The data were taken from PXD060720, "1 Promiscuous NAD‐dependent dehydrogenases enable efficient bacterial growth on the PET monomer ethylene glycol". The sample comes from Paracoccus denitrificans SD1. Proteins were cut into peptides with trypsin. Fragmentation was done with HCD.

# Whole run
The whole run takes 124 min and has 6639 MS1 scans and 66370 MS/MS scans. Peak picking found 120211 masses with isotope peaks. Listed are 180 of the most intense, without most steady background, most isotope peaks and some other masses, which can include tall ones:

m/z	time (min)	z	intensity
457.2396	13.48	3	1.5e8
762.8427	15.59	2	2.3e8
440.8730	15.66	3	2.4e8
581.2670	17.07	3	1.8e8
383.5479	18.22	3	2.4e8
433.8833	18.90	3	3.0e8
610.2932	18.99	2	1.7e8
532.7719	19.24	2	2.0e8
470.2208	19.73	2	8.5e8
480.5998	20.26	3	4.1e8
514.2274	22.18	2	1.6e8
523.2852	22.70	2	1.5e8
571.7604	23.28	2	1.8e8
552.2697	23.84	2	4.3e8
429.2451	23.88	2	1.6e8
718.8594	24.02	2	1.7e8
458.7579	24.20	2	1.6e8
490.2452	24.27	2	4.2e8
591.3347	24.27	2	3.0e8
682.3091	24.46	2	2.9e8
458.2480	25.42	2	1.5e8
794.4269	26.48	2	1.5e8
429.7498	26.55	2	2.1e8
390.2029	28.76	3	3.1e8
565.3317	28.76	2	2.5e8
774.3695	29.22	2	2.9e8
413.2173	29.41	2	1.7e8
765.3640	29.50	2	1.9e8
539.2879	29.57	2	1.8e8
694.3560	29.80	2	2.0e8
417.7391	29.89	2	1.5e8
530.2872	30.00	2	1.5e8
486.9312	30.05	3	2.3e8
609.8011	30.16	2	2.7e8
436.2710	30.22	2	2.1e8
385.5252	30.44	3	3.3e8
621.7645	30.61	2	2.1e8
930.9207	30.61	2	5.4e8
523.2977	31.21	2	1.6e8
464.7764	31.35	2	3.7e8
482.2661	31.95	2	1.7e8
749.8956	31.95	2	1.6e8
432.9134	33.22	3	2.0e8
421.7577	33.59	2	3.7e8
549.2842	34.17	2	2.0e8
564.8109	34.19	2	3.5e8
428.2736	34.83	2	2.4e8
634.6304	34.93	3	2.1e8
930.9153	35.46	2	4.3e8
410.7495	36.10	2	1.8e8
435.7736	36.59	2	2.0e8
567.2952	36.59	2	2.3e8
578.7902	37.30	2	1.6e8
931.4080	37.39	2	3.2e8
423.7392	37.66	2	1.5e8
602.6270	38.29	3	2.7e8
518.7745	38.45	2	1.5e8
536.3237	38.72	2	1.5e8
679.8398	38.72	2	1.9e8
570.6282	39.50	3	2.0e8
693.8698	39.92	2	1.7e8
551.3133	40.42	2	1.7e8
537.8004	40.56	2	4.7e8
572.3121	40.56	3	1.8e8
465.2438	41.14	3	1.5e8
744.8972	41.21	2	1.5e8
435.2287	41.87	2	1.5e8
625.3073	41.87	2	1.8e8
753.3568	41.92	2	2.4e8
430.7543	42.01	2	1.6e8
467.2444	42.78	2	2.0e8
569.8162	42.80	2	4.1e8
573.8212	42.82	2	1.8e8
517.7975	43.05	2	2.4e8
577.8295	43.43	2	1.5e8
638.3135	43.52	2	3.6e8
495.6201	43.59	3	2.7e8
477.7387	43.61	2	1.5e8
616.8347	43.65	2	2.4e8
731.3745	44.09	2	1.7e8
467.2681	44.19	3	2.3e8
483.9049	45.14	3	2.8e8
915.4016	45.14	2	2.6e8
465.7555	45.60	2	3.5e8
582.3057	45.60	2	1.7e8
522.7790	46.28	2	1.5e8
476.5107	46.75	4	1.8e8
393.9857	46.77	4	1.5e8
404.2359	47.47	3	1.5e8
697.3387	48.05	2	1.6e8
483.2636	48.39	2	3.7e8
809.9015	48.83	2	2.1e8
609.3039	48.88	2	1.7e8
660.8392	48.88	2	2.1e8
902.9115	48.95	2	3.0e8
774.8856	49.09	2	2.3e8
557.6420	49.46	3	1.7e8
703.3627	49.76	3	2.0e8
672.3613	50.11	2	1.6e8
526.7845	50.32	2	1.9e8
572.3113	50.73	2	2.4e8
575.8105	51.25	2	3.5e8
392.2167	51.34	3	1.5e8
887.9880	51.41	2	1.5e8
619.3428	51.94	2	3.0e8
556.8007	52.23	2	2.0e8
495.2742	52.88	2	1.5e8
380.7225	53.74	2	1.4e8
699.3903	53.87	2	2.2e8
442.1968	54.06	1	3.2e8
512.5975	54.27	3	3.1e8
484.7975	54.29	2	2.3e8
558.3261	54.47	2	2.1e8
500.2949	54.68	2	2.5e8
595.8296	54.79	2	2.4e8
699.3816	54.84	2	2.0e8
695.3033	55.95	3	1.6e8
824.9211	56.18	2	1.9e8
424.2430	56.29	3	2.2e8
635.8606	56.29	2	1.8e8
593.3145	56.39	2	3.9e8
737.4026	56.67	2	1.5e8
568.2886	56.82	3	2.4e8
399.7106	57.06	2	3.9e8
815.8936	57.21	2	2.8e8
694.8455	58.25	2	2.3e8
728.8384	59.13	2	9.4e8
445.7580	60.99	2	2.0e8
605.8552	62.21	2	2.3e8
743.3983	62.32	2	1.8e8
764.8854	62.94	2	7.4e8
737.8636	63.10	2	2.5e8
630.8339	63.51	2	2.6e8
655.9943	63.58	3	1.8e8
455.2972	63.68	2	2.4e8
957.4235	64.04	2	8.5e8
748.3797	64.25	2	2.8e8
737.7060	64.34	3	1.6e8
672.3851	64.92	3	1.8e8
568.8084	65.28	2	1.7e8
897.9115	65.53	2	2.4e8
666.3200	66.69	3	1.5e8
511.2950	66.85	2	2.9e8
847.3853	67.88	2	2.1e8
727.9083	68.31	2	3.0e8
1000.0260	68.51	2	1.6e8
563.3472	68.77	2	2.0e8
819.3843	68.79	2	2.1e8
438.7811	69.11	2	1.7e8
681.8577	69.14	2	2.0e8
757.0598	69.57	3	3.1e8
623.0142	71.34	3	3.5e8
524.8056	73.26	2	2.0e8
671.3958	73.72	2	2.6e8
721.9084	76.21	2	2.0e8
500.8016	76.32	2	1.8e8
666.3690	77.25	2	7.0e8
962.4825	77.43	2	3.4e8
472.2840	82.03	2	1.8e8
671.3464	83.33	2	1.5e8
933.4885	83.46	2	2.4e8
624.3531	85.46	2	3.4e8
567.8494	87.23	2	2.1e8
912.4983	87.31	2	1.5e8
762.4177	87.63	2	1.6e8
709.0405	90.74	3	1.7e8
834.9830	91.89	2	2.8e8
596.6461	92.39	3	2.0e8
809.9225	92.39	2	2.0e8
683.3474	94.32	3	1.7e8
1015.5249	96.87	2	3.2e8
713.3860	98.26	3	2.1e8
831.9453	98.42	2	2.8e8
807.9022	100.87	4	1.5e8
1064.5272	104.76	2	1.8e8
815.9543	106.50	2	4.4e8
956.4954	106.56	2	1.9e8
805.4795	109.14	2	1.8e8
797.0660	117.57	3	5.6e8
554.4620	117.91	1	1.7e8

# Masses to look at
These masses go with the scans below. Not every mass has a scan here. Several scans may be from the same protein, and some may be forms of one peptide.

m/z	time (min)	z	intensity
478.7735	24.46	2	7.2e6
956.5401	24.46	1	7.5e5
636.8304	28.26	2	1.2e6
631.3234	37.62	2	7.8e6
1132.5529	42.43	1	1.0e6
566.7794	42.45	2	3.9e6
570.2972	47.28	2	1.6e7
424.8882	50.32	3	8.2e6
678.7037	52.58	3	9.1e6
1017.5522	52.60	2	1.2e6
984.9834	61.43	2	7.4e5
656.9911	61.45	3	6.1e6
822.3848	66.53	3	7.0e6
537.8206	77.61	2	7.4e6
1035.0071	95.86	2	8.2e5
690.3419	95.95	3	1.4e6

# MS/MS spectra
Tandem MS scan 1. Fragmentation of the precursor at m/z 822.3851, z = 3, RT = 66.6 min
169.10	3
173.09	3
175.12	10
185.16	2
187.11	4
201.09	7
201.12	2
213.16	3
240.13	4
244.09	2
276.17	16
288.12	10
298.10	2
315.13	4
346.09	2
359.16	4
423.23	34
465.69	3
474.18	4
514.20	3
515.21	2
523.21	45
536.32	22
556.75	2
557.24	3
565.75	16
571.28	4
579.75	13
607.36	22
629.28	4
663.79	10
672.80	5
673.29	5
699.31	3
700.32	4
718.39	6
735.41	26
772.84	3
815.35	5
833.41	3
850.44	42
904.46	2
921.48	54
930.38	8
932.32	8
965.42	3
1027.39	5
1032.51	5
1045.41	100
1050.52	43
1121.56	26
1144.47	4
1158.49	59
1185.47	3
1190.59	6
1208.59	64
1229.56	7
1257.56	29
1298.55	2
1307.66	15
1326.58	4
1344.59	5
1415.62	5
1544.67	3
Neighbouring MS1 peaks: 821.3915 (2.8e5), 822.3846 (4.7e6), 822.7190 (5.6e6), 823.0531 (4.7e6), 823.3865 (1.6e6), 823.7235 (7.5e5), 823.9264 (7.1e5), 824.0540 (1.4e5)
Top candidate: IGREDEDDDIVSAEADQALFTR (99%)
From: Transcription antitermination protein NusB (nusB, A1B2A9)
Assignments:
169.10 → int VS-H2O
173.09 → int AE-CO
175.12 → y(1)
185.16 → int IV-CO
187.11 → int VS
201.09 → int AE
213.16 → int IV
244.09 → int DQ
276.17 → y(2)
288.12 → int SAE
315.13 → int ADQ
346.09 → int DDD
359.16 → int SAEA
423.23 → y(3)
465.69 → b(8)^2
514.20 → b(9)-H2O^2
523.21 → b(9)^2
536.32 → y(4)
571.28 → b(5)
579.75 → b(10)^2
607.36 → y(5)
629.28 → b(11)^2
663.79 → b(12)-H2O^2
672.80 → b(12)^2
699.31 → b(13)-H2O^2
700.32 → b(6)
718.39 → y(6)-NH3
735.41 → y(6)
772.84 → b(14)^2
815.35 → b(7)
833.41 → y(7)-NH3
850.44 → y(7)
904.46 → y(8)-NH3
921.48 → y(8)
930.38 → b(8)
965.42 → b(18)^2
1027.39 → b(9)-H2O
1032.51 → y(9)-H2O
1045.41 → b(9)
1050.52 → y(9)
1121.56 → y(10)
1158.49 → b(10)
1190.59 → y(11)-H2O
1208.59 → y(11)
1229.56 → a(11)
1257.56 → b(11)
1307.66 → y(12)
1326.58 → b(12)-H2O
1344.59 → b(12)
1415.62 → b(13)
1544.67 → b(14)

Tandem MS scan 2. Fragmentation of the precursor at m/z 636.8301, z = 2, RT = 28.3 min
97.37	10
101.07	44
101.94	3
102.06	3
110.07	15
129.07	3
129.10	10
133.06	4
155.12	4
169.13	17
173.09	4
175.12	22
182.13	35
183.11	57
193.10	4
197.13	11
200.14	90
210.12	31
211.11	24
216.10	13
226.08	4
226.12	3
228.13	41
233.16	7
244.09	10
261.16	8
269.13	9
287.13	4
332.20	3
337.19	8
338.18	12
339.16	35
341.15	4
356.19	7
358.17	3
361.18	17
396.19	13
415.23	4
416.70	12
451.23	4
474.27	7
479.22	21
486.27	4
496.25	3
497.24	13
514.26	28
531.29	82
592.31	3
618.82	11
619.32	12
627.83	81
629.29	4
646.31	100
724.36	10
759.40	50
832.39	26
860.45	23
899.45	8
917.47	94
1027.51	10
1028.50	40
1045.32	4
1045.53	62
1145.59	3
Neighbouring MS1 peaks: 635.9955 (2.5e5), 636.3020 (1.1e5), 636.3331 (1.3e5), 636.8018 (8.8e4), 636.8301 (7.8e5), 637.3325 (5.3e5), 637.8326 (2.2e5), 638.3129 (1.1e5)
Top candidate: FVNAVLDHMAR (50%); alternatively none of these (50%)
From: Transcription antitermination protein NusB (nusB, A1B2A9), if the peptide is right
Assignments:
110.07 → immonium H
175.12 → y(1)
361.18 → b(3)
496.25 → y(4)-H2O
497.24 → y(4)-NH3
514.26 → y(4)
531.29 → b(5)
627.83 → p-H2O^2
629.29 → y(5)
724.36 → y(6)-H2O
759.40 → b(7)
1027.51 → b(9)

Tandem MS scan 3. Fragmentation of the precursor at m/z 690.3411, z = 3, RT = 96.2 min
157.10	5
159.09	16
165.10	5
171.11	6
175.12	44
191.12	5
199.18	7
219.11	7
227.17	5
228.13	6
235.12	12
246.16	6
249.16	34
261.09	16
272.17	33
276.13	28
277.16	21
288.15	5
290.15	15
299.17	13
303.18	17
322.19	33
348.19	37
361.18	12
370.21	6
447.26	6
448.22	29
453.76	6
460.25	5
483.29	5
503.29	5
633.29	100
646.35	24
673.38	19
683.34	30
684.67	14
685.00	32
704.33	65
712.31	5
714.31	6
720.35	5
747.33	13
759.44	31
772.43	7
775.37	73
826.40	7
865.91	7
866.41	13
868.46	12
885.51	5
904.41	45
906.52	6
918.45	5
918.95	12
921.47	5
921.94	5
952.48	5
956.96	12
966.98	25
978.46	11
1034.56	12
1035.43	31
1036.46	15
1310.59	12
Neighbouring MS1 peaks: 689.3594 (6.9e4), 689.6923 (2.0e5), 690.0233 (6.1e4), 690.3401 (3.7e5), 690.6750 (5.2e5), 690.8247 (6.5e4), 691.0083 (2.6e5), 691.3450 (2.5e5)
Top candidate: LYAVQALFQMEAAGQSADR (99%)
From: Transcription antitermination protein NusB (nusB, A1B2A9)
Assignments:
171.11 → int AV
175.12 → y(1)
228.13 → int VQ
249.16 → a(2)
261.09 → int ME
276.13 → int FQ
277.16 → b(2)
290.15 → y(2)
299.17 → int AVQ
348.19 → b(3)
361.18 → y(3)
370.21 → int AVQA
447.26 → b(4)
448.22 → y(4)
460.25 → int QALF
633.29 → y(6)
646.35 → b(6)
684.67 → p-NH3^3
685.00 → p-NH3^3 13C
704.33 → y(7)
759.44 → b(7)
775.37 → y(8)
904.41 → y(9)
906.52 → b(8)
978.46 → y(18)^2
1034.56 → b(9)
1035.43 → y(10)
1310.59 → y(12)

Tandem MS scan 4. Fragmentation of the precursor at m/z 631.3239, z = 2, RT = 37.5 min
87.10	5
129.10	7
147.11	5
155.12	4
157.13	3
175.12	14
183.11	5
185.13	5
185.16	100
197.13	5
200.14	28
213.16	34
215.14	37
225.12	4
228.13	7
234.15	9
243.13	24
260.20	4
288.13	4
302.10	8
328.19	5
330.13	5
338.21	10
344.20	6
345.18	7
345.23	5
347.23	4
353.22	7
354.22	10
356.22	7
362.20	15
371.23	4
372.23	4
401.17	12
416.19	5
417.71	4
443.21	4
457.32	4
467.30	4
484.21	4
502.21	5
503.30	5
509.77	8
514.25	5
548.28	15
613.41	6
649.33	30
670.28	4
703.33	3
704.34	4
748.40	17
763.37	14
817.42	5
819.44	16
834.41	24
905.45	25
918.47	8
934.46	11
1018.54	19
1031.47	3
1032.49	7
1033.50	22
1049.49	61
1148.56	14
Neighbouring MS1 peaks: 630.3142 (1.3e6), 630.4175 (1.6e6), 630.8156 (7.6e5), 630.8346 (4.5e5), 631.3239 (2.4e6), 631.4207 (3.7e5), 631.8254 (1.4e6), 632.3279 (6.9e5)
Top candidate: IVDDAVTWQSK (99%)
From: Transcription antitermination protein NusB (nusB, A1B2A9)
Assignments:
129.10 → y(1)-H2O
147.11 → y(1)
185.16 → a(2)
213.16 → b(2)
234.15 → y(2)
288.13 → int TW
302.10 → int DDA
328.19 → b(3)
330.13 → int VDD
344.20 → y(3)-H2O
345.18 → y(3)-NH3
362.20 → y(3)
401.17 → int VDDA
416.19 → int TWQ
443.21 → b(4)
514.25 → b(5)
548.28 → y(4)
649.33 → y(5)
748.40 → y(6)
819.44 → y(7)
934.46 → y(8)
1031.47 → y(9)-H2O
1049.49 → y(9)
1148.56 → y(10)

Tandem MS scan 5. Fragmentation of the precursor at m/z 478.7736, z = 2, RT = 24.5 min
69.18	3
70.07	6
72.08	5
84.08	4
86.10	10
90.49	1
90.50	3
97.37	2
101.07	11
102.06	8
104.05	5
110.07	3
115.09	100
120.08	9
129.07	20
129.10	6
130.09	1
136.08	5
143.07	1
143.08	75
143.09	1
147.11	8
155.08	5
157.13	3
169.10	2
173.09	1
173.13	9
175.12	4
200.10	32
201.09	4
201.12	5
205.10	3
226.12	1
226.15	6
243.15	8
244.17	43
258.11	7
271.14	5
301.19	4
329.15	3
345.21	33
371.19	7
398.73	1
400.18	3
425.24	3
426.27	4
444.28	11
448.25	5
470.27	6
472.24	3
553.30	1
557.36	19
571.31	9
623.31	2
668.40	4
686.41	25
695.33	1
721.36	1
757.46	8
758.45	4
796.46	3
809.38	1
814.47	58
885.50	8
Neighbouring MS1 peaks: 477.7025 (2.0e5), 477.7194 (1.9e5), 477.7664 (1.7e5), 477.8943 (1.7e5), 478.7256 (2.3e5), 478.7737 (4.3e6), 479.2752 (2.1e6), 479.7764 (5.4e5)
Top candidate: AAGAELVTPK (99%)
From: Transcription antitermination protein NusB (nusB, A1B2A9)
Assignments:
70.07 → immonium P
72.08 → immonium V
84.08 → immonium K-NH3
86.10 → immonium L/I
101.07 → int AG-CO
102.06 → immonium E
115.09 → a(2)
129.07 → int AG
129.10 → y(1)-H2O
130.09 → y(1)-NH3
143.08 → b(2)
147.11 → y(1)
173.09 → int AE-CO
173.13 → int VT-CO
200.10 → b(3)
201.09 → int AE
201.12 → int VT
226.15 → y(2)-H2O
243.15 → a(4)
244.17 → y(2)
258.11 → int GAE
271.14 → b(4)
329.15 → int AGAE
345.21 → y(3)
371.19 → int GAEL
398.73 → y(8)-H2O^2
400.18 → b(5)
426.27 → y(4)-H2O
444.28 → y(4)
557.36 → y(5)
668.40 → y(6)-H2O
686.41 → y(6)
796.46 → y(8)-H2O
814.47 → y(8)
885.50 → y(9)

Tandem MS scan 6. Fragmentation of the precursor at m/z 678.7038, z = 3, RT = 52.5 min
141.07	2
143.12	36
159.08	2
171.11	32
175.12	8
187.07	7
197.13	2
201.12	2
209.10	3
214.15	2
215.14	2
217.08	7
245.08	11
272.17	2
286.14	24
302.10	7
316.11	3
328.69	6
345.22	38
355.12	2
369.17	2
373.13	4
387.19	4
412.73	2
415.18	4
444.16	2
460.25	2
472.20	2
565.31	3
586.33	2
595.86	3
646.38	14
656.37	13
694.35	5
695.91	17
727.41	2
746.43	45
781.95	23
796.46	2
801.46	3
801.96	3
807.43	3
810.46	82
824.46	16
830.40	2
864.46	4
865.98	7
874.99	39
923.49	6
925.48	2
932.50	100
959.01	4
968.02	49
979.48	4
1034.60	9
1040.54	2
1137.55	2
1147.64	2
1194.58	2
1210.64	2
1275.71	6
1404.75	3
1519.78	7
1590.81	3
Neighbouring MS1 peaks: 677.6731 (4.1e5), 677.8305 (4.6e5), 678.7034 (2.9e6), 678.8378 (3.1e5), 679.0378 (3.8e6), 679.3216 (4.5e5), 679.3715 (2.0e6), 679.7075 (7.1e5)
Top candidate: VADEGATVTRPLPAPVDGLR (99%)
From: Asparaginase (Pden_4244, A1B9W4)
Assignments:
143.12 → a(2)
159.08 → int AD-CO
171.11 → b(2)
175.12 → y(1)
187.07 → int AD
197.13 → int PV
201.12 → int TV
217.08 → int DE-CO
245.08 → int DE
286.14 → b(3)
302.10 → int DEG
316.11 → int ADE
328.69 → y(6)^2
345.22 → y(3)
369.17 → int PVDG
373.13 → int ADEG
387.19 → a(4)
412.73 → y(8)^2
415.18 → b(4)
460.25 → y(4)
472.20 → b(5)
595.86 → y(11)^2
646.38 → y(12)^2
656.37 → y(6)
695.91 → y(13)^2
727.41 → y(7)
746.43 → y(14)^2
781.95 → y(15)^2
801.46 → y(16)-H2O^2
801.96 → y(16)-H2O^2 13C
807.43 → y(8)-NH3
810.46 → y(16)^2
824.46 → y(8)
865.98 → y(17)-H2O^2
874.99 → y(17)^2
923.49 → y(18)-H2O^2
932.50 → y(18)^2
959.01 → y(19)-H2O^2
968.02 → y(19)^2
1034.60 → y(10)
1210.64 → b(12)

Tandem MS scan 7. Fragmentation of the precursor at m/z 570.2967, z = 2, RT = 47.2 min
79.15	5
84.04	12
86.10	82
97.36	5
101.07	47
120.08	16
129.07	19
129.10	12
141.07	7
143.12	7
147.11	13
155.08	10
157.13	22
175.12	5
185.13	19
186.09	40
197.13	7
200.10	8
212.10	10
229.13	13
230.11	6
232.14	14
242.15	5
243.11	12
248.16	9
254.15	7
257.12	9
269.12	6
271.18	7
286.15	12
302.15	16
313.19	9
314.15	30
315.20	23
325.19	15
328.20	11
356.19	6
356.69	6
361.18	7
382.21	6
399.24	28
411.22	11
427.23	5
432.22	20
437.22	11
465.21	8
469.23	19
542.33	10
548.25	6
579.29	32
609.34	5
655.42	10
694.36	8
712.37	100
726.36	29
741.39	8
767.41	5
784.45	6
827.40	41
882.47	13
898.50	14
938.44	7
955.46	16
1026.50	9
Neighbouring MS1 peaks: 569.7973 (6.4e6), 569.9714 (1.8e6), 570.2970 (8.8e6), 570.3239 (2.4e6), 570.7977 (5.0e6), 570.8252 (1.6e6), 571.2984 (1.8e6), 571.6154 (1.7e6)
Top candidate: LAQTFFAEGR (99%)
From: Transcription antitermination protein NusB (nusB, A1B2A9)
Assignments:
84.04 → immonium E-H2O
86.10 → immonium L/I
101.07 → immonium Q
120.08 → immonium F
157.13 → a(2)
175.12 → y(1)
185.13 → b(2)
232.14 → y(2)
313.19 → b(3)
361.18 → y(3)
432.22 → y(4)
469.23 → y(8)-H2O^2
579.29 → y(5)
726.36 → y(6)
827.40 → y(7)
938.44 → y(8)-NH3
955.46 → y(8)
1026.50 → y(9)
Likely interfering peptide: AGGAGIPGFYTK (2+, m/z 569.80): b(2) 129.07, y(1) 147.11, b(3) 186.09, y(2) 248.16, b(4) 257.12, b(5) 314.15, y(3) 411.22, b(6) 427.23, y(6) 712.37, y(8) 882.47

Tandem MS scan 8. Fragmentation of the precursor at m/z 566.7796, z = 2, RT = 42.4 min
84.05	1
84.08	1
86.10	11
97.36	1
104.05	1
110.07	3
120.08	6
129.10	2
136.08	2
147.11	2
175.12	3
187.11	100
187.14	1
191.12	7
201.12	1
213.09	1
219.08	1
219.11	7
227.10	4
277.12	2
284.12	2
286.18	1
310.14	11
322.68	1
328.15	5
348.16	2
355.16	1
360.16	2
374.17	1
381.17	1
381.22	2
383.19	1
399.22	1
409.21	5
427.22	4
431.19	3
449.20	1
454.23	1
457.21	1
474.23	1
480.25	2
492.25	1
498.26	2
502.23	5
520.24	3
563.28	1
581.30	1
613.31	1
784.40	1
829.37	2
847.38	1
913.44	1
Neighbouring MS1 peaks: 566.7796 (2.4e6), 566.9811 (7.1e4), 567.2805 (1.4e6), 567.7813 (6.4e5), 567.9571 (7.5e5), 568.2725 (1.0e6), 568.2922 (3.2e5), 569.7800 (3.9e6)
Top candidate: AFETAPETVPA (99%)
From: Asparaginase (Pden_4244, A1B9W4)
Assignments:
84.05 → immonium E-H2O
120.08 → immonium F
187.11 → y(2)
191.12 → a(2)
201.12 → int TV
219.11 → b(2)
227.10 → int PE
277.12 → int FE
286.18 → y(3)
310.14 → int PET-H2O
328.15 → int PET
348.16 → b(3)
427.22 → int PETV
431.19 → b(4)-H2O
449.20 → b(4)
492.25 → a(5)
498.26 → y(5)-H2O
502.23 → b(5)-H2O
520.24 → b(5)
829.37 → b(8)-H2O
847.38 → b(8)

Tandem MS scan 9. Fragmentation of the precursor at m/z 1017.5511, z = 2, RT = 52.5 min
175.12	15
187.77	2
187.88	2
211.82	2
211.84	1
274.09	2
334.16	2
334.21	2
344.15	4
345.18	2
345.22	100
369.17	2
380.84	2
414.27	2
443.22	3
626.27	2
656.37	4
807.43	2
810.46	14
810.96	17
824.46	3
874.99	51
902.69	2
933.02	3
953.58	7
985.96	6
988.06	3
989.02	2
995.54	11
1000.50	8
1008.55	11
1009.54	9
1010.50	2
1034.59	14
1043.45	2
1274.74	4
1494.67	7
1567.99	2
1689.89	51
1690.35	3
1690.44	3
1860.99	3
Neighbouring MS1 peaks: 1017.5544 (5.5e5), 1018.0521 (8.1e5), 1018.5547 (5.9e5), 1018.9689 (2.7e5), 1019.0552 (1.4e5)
Same neutral mass as scan 6, in a different charge state and at about the same time. Shared peaks include that scan's y(1), y(3), y(6), y(8), y(10), y(16)^2 and y(17)^2.
Top candidate: VADEGATVTRPLPAPVDGLR (90%)
From: Asparaginase (Pden_4244, A1B9W4)
Assignments:
175.12 → y(1)
345.22 → y(3)
369.17 → int PVDG
656.37 → y(6)
807.43 → y(8)-NH3
810.46 → y(16)^2
810.96 → y(16)^2 13C
824.46 → y(8)
874.99 → y(17)^2
1000.50 → b(10)
1008.55 → p-H2O^2
1034.59 → y(10)
1689.89 → b(17)

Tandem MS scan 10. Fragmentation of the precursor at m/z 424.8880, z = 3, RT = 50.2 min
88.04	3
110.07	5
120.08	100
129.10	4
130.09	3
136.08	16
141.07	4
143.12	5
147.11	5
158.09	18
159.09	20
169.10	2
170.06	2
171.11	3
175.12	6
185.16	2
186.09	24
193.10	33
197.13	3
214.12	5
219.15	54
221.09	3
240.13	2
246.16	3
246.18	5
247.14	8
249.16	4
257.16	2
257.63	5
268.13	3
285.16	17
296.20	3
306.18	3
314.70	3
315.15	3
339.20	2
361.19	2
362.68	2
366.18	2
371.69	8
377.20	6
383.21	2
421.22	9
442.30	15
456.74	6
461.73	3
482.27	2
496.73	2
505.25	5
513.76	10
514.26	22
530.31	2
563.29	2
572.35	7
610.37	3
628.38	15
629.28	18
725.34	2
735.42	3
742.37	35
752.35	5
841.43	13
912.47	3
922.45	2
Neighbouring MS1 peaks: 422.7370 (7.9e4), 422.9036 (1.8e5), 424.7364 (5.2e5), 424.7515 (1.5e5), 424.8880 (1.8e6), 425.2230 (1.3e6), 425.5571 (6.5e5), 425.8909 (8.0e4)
Top candidate: FVNAVLDHMAR (99%)
From: Transcription antitermination protein NusB (nusB, A1B2A9)
Assignments:
88.04 → immonium D
110.07 → immonium H
120.08 → immonium F
143.12 → int AV-CO
158.09 → y(1)-NH3
171.11 → int AV
175.12 → y(1)
186.09 → int NA
214.12 → int VN
219.15 → a(2)
246.16 → y(2)
247.14 → b(2)
257.63 → y(4)^2
285.16 → int VNA
315.15 → y(5)^2
361.19 → b(3)
362.68 → y(6)-H2O^2
366.18 → int LDH
371.69 → y(6)^2
377.20 → y(3)
421.22 → y(7)^2
456.74 → y(8)^2
505.25 → b(9)-H2O^2
513.76 → y(9)^2
514.26 → y(4)
563.29 → y(10)^2
629.28 → y(5)
725.34 → y(6)-NH3
742.37 → y(6)
841.43 → y(7)
912.47 → y(8)

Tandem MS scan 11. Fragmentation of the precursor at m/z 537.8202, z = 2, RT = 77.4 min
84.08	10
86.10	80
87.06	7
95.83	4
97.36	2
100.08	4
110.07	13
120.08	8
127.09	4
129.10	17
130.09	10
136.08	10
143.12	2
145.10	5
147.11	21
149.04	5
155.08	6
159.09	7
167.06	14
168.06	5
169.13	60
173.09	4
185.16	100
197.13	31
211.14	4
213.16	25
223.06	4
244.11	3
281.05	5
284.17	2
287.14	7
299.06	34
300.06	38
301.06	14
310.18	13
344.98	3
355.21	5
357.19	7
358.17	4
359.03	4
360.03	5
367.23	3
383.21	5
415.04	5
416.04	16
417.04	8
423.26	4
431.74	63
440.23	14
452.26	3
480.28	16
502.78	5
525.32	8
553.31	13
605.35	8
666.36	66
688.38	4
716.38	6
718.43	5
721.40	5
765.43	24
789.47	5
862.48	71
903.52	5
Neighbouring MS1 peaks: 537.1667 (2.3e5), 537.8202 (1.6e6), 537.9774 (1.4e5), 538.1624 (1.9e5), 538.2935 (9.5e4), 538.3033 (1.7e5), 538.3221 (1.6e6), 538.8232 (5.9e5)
Top candidate: VLPVWGLYK (99%)
From: Asparaginase (Pden_4244, A1B9W4)
Assignments:
84.08 → immonium K-NH3
86.10 → immonium L/I
129.10 → y(1)-H2O
130.09 → y(1)-NH3
136.08 → immonium Y
147.11 → y(1)
159.09 → immonium W
169.13 → int PV-CO
185.16 → a(2)
197.13 → int PV
211.14 → int LP
213.16 → b(2)
244.11 → int WG
310.18 → y(2)
357.19 → int WGL
383.21 → int PVW
423.26 → y(3)
431.74 → y(7)^2
440.23 → int PVWG
480.28 → y(4)
553.31 → int PVWGL
666.36 → y(5)
765.43 → y(6)
862.48 → y(7)

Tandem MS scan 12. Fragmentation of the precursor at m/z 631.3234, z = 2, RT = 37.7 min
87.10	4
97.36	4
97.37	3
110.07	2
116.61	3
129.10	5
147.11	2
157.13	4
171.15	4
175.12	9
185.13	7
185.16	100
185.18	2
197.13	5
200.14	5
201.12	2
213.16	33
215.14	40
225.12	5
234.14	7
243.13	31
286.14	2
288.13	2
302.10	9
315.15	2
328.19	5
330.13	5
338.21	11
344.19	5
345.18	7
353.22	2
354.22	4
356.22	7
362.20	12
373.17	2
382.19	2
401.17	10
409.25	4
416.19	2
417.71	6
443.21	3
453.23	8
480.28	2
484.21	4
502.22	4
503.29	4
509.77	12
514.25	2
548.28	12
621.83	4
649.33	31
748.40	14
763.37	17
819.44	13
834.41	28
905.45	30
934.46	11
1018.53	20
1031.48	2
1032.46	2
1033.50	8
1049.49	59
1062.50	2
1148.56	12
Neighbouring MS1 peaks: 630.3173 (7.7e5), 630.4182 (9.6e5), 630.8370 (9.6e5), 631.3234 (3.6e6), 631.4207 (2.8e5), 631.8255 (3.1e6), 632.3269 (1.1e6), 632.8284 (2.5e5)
The same precursor as scan 4 and at about the same time. Recurring here: scan 4's y(3), y(4), y(5), y(6), y(7), y(8), y(9) and y(10).
Top candidate: IVDDAVTWQSK (99%)
From: Transcription antitermination protein NusB (nusB, A1B2A9)
Assignments:
129.10 → y(1)-H2O
147.11 → y(1)
185.16 → a(2)
201.12 → int VT
213.16 → b(2)
234.14 → y(2)
286.14 → int DAV
288.13 → int TW
302.10 → int DDA
315.15 → int WQ
328.19 → b(3)
330.13 → int VDD
344.19 → y(3)-H2O
345.18 → y(3)-NH3
362.20 → y(3)
401.17 → int VDDA
416.19 → int TWQ
443.21 → b(4)
514.25 → b(5)
548.28 → y(4)
649.33 → y(5)
748.40 → y(6)
819.44 → y(7)
934.46 → y(8)
1031.48 → y(9)-H2O
1032.46 → y(9)-NH3
1049.49 → y(9)
1148.56 → y(10)

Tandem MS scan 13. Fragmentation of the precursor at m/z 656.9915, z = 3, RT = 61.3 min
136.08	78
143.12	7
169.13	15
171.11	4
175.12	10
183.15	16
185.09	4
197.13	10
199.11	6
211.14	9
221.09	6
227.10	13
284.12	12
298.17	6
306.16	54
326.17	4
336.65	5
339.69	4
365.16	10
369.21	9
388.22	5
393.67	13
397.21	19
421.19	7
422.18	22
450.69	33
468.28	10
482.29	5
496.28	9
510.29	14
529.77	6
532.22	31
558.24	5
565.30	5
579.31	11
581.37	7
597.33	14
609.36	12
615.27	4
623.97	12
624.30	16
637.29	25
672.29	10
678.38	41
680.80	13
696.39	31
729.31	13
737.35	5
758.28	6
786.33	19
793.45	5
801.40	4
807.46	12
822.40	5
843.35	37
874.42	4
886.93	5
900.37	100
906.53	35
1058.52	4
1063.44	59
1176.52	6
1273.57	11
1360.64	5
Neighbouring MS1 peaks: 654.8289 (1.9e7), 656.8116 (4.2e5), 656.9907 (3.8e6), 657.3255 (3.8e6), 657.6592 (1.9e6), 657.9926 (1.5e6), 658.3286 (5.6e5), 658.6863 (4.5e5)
Top candidate: VPEGLLSPIYGGGGGGHDMR (99%)
From: Asparaginase (Pden_4244, A1B9W4)
Assignments:
136.08 → immonium Y
143.12 → int GL-CO
169.13 → a(2)
171.11 → int GL
175.12 → y(1)
183.15 → int PI-CO
185.09 → int SP
197.13 → b(2)
199.11 → int PE-CO
211.14 → int PI
221.09 → int YG
227.10 → int PE
284.12 → int PEG
298.17 → a(3)
306.16 → y(2)
326.17 → b(3)
336.65 → y(6)^2
365.16 → y(7)^2
393.67 → y(8)^2
397.21 → int PEGL
421.19 → y(3)
422.18 → y(9)^2
450.69 → y(10)^2
468.28 → a(5)
496.28 → b(5)
510.29 → int PEGLL
532.22 → y(11)^2
558.24 → y(4)
581.37 → a(6)
597.33 → int PEGLLS
609.36 → b(6)
615.27 → y(5)
623.97 → y(19)^3
624.30 → y(19)^3 13C
637.29 → y(13)^2
672.29 → y(6)
678.38 → b(7)-H2O
680.80 → y(14)^2
696.39 → b(7)
729.31 → y(7)
737.35 → y(15)^2
786.33 → y(8)
793.45 → b(8)
822.40 → y(17)^2
843.35 → y(9)
886.93 → y(18)^2
900.37 → y(10)
906.53 → b(9)
1063.44 → y(11)
1176.52 → y(12)
1273.57 → y(13)

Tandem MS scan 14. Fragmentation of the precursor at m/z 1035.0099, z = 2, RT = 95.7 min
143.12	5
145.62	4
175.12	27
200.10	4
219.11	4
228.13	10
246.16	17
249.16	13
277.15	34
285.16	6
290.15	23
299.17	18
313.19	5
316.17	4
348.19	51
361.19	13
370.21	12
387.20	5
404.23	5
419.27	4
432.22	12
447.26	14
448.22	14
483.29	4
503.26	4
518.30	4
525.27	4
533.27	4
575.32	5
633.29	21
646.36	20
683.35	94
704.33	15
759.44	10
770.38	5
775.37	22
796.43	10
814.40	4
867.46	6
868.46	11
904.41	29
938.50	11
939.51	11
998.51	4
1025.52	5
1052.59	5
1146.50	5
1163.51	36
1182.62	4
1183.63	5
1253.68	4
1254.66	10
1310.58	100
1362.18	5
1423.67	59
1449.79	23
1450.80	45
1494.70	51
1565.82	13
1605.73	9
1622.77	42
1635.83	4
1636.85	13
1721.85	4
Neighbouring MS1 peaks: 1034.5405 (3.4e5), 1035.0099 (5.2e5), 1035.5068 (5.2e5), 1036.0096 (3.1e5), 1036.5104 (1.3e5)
The same neutral mass as scan 3, at another charge and at about the same time. Recurring here: that scan's y(2), y(3), y(4), y(6), y(7), y(8), y(9) and y(12).
Top candidate: LYAVQALFQMEAAGQSADR (99%)
From: Transcription antitermination protein NusB (nusB, A1B2A9)
Assignments:
175.12 → y(1)
200.10 → int QA
228.13 → int VQ
249.16 → a(2)
277.15 → b(2)
290.15 → y(2)
299.17 → int AVQ
313.19 → int QAL
348.19 → b(3)
361.19 → y(3)
370.21 → int AVQA
419.27 → a(4)
447.26 → b(4)
448.22 → y(4)
575.32 → b(5)
633.29 → y(6)
646.36 → b(6)
704.33 → y(7)
759.44 → b(7)
775.37 → y(8)
904.41 → y(9)
1163.51 → y(11)
1310.58 → y(12)
1423.67 → y(13)
1494.70 → y(14)
1605.73 → y(15)-NH3
1622.77 → y(15)
Likely interfering peptide: AFAAAADPVAMLAALPPQDAR (2+, m/z 1034.04): b(2) 219.11, y(2) 246.16, b(5) 432.22, b(6) 503.26, y(6) 683.35, y(7) 796.43, y(9) 938.50, y(14) 1449.79

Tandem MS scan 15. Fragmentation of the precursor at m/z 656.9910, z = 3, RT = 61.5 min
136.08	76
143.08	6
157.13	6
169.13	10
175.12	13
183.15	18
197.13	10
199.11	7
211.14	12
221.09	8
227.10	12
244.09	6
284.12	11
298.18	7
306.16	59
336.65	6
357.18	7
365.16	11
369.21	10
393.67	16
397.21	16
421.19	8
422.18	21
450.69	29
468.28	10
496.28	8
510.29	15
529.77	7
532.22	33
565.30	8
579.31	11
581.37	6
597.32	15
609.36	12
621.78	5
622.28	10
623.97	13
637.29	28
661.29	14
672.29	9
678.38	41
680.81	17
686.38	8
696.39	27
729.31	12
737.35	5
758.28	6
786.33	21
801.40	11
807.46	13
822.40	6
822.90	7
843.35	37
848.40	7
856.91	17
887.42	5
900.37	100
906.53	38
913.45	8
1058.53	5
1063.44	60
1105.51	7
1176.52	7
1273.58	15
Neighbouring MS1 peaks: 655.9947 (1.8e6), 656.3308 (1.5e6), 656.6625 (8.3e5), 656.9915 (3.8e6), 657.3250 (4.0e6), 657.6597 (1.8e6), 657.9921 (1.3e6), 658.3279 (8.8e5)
The same precursor as scan 13 and at about the same time. The peaks in common include that scan's y(11)^2, y(12), y(13), y(13)^2, y(14)^2, y(15)^2, y(17)^2 and y(19)^3.
Top candidate: VPEGLLSPIYGGGGGGHDMR (99%)
From: Asparaginase (Pden_4244, A1B9W4)
Assignments:
136.08 → immonium Y
169.13 → a(2)
175.12 → y(1)
183.15 → int PI-CO
197.13 → b(2)
199.11 → int PE-CO
211.14 → int PI
221.09 → int YG
227.10 → int PE
284.12 → int PEG
298.18 → a(3)
306.16 → y(2)
336.65 → y(6)^2
365.16 → y(7)^2
393.67 → y(8)^2
397.21 → int PEGL
421.19 → y(3)
422.18 → y(9)^2
450.69 → y(10)^2
468.28 → a(5)
496.28 → b(5)
510.29 → int PEGLL
532.22 → y(11)^2
581.37 → a(6)
597.32 → int PEGLLS
609.36 → b(6)
623.97 → y(19)^3
637.29 → y(13)^2
672.29 → y(6)
678.38 → b(7)-H2O
680.81 → y(14)^2
696.39 → b(7)
729.31 → y(7)
737.35 → y(15)^2
786.33 → y(8)
822.40 → y(17)^2
822.90 → y(17)^2 13C
843.35 → y(9)
900.37 → y(10)
906.53 → b(9)
1063.44 → y(11)
1176.52 → y(12)
1273.58 → y(13)

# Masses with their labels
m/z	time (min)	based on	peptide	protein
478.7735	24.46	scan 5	AAGAELVTPK	nusB
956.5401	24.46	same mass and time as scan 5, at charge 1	AAGAELVTPK	nusB
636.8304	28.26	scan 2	FVNAVLDHMAR (uncertain)	nusB, if the peptide is right
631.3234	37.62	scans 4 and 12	IVDDAVTWQSK	nusB
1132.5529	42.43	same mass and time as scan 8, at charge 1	AFETAPETVPA	Asparaginase (A1B9W4)
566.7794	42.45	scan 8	AFETAPETVPA	Asparaginase (A1B9W4)
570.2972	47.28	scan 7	LAQTFFAEGR	nusB
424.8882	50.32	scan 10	FVNAVLDHMAR	nusB
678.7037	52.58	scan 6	VADEGATVTRPLPAPVDGLR	Asparaginase (A1B9W4)
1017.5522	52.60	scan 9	VADEGATVTRPLPAPVDGLR	Asparaginase (A1B9W4)
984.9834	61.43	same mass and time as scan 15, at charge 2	VPEGLLSPIYGGGGGGHDMR	Asparaginase (A1B9W4)
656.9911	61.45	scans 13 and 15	VPEGLLSPIYGGGGGGHDMR	Asparaginase (A1B9W4)
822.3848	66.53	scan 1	IGREDEDDDIVSAEADQALFTR	nusB
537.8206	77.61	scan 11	VLPVWGLYK	Asparaginase (A1B9W4)
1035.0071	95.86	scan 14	LYAVQALFQMEAAGQSADR	nusB
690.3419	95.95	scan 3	LYAVQALFQMEAAGQSADR	nusB

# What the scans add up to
- Scans 1, 3, 4, 5, 7, 10, 12 and 14: 6 peptides of Transcription antitermination protein NusB (nusB, A1B2A9). These scans cover residues 26-44, 54-86, 114-123, 136-145 and 149-159 of its 166 residues. Scan 2 may belong here too.
- Scans 6, 8, 9, 11, 13 and 15: 4 peptides of Asparaginase (Pden_4244, A1B9W4). These scans cover residues 164-172, 184-203, 263-282 and 317-327 of its 327 residues.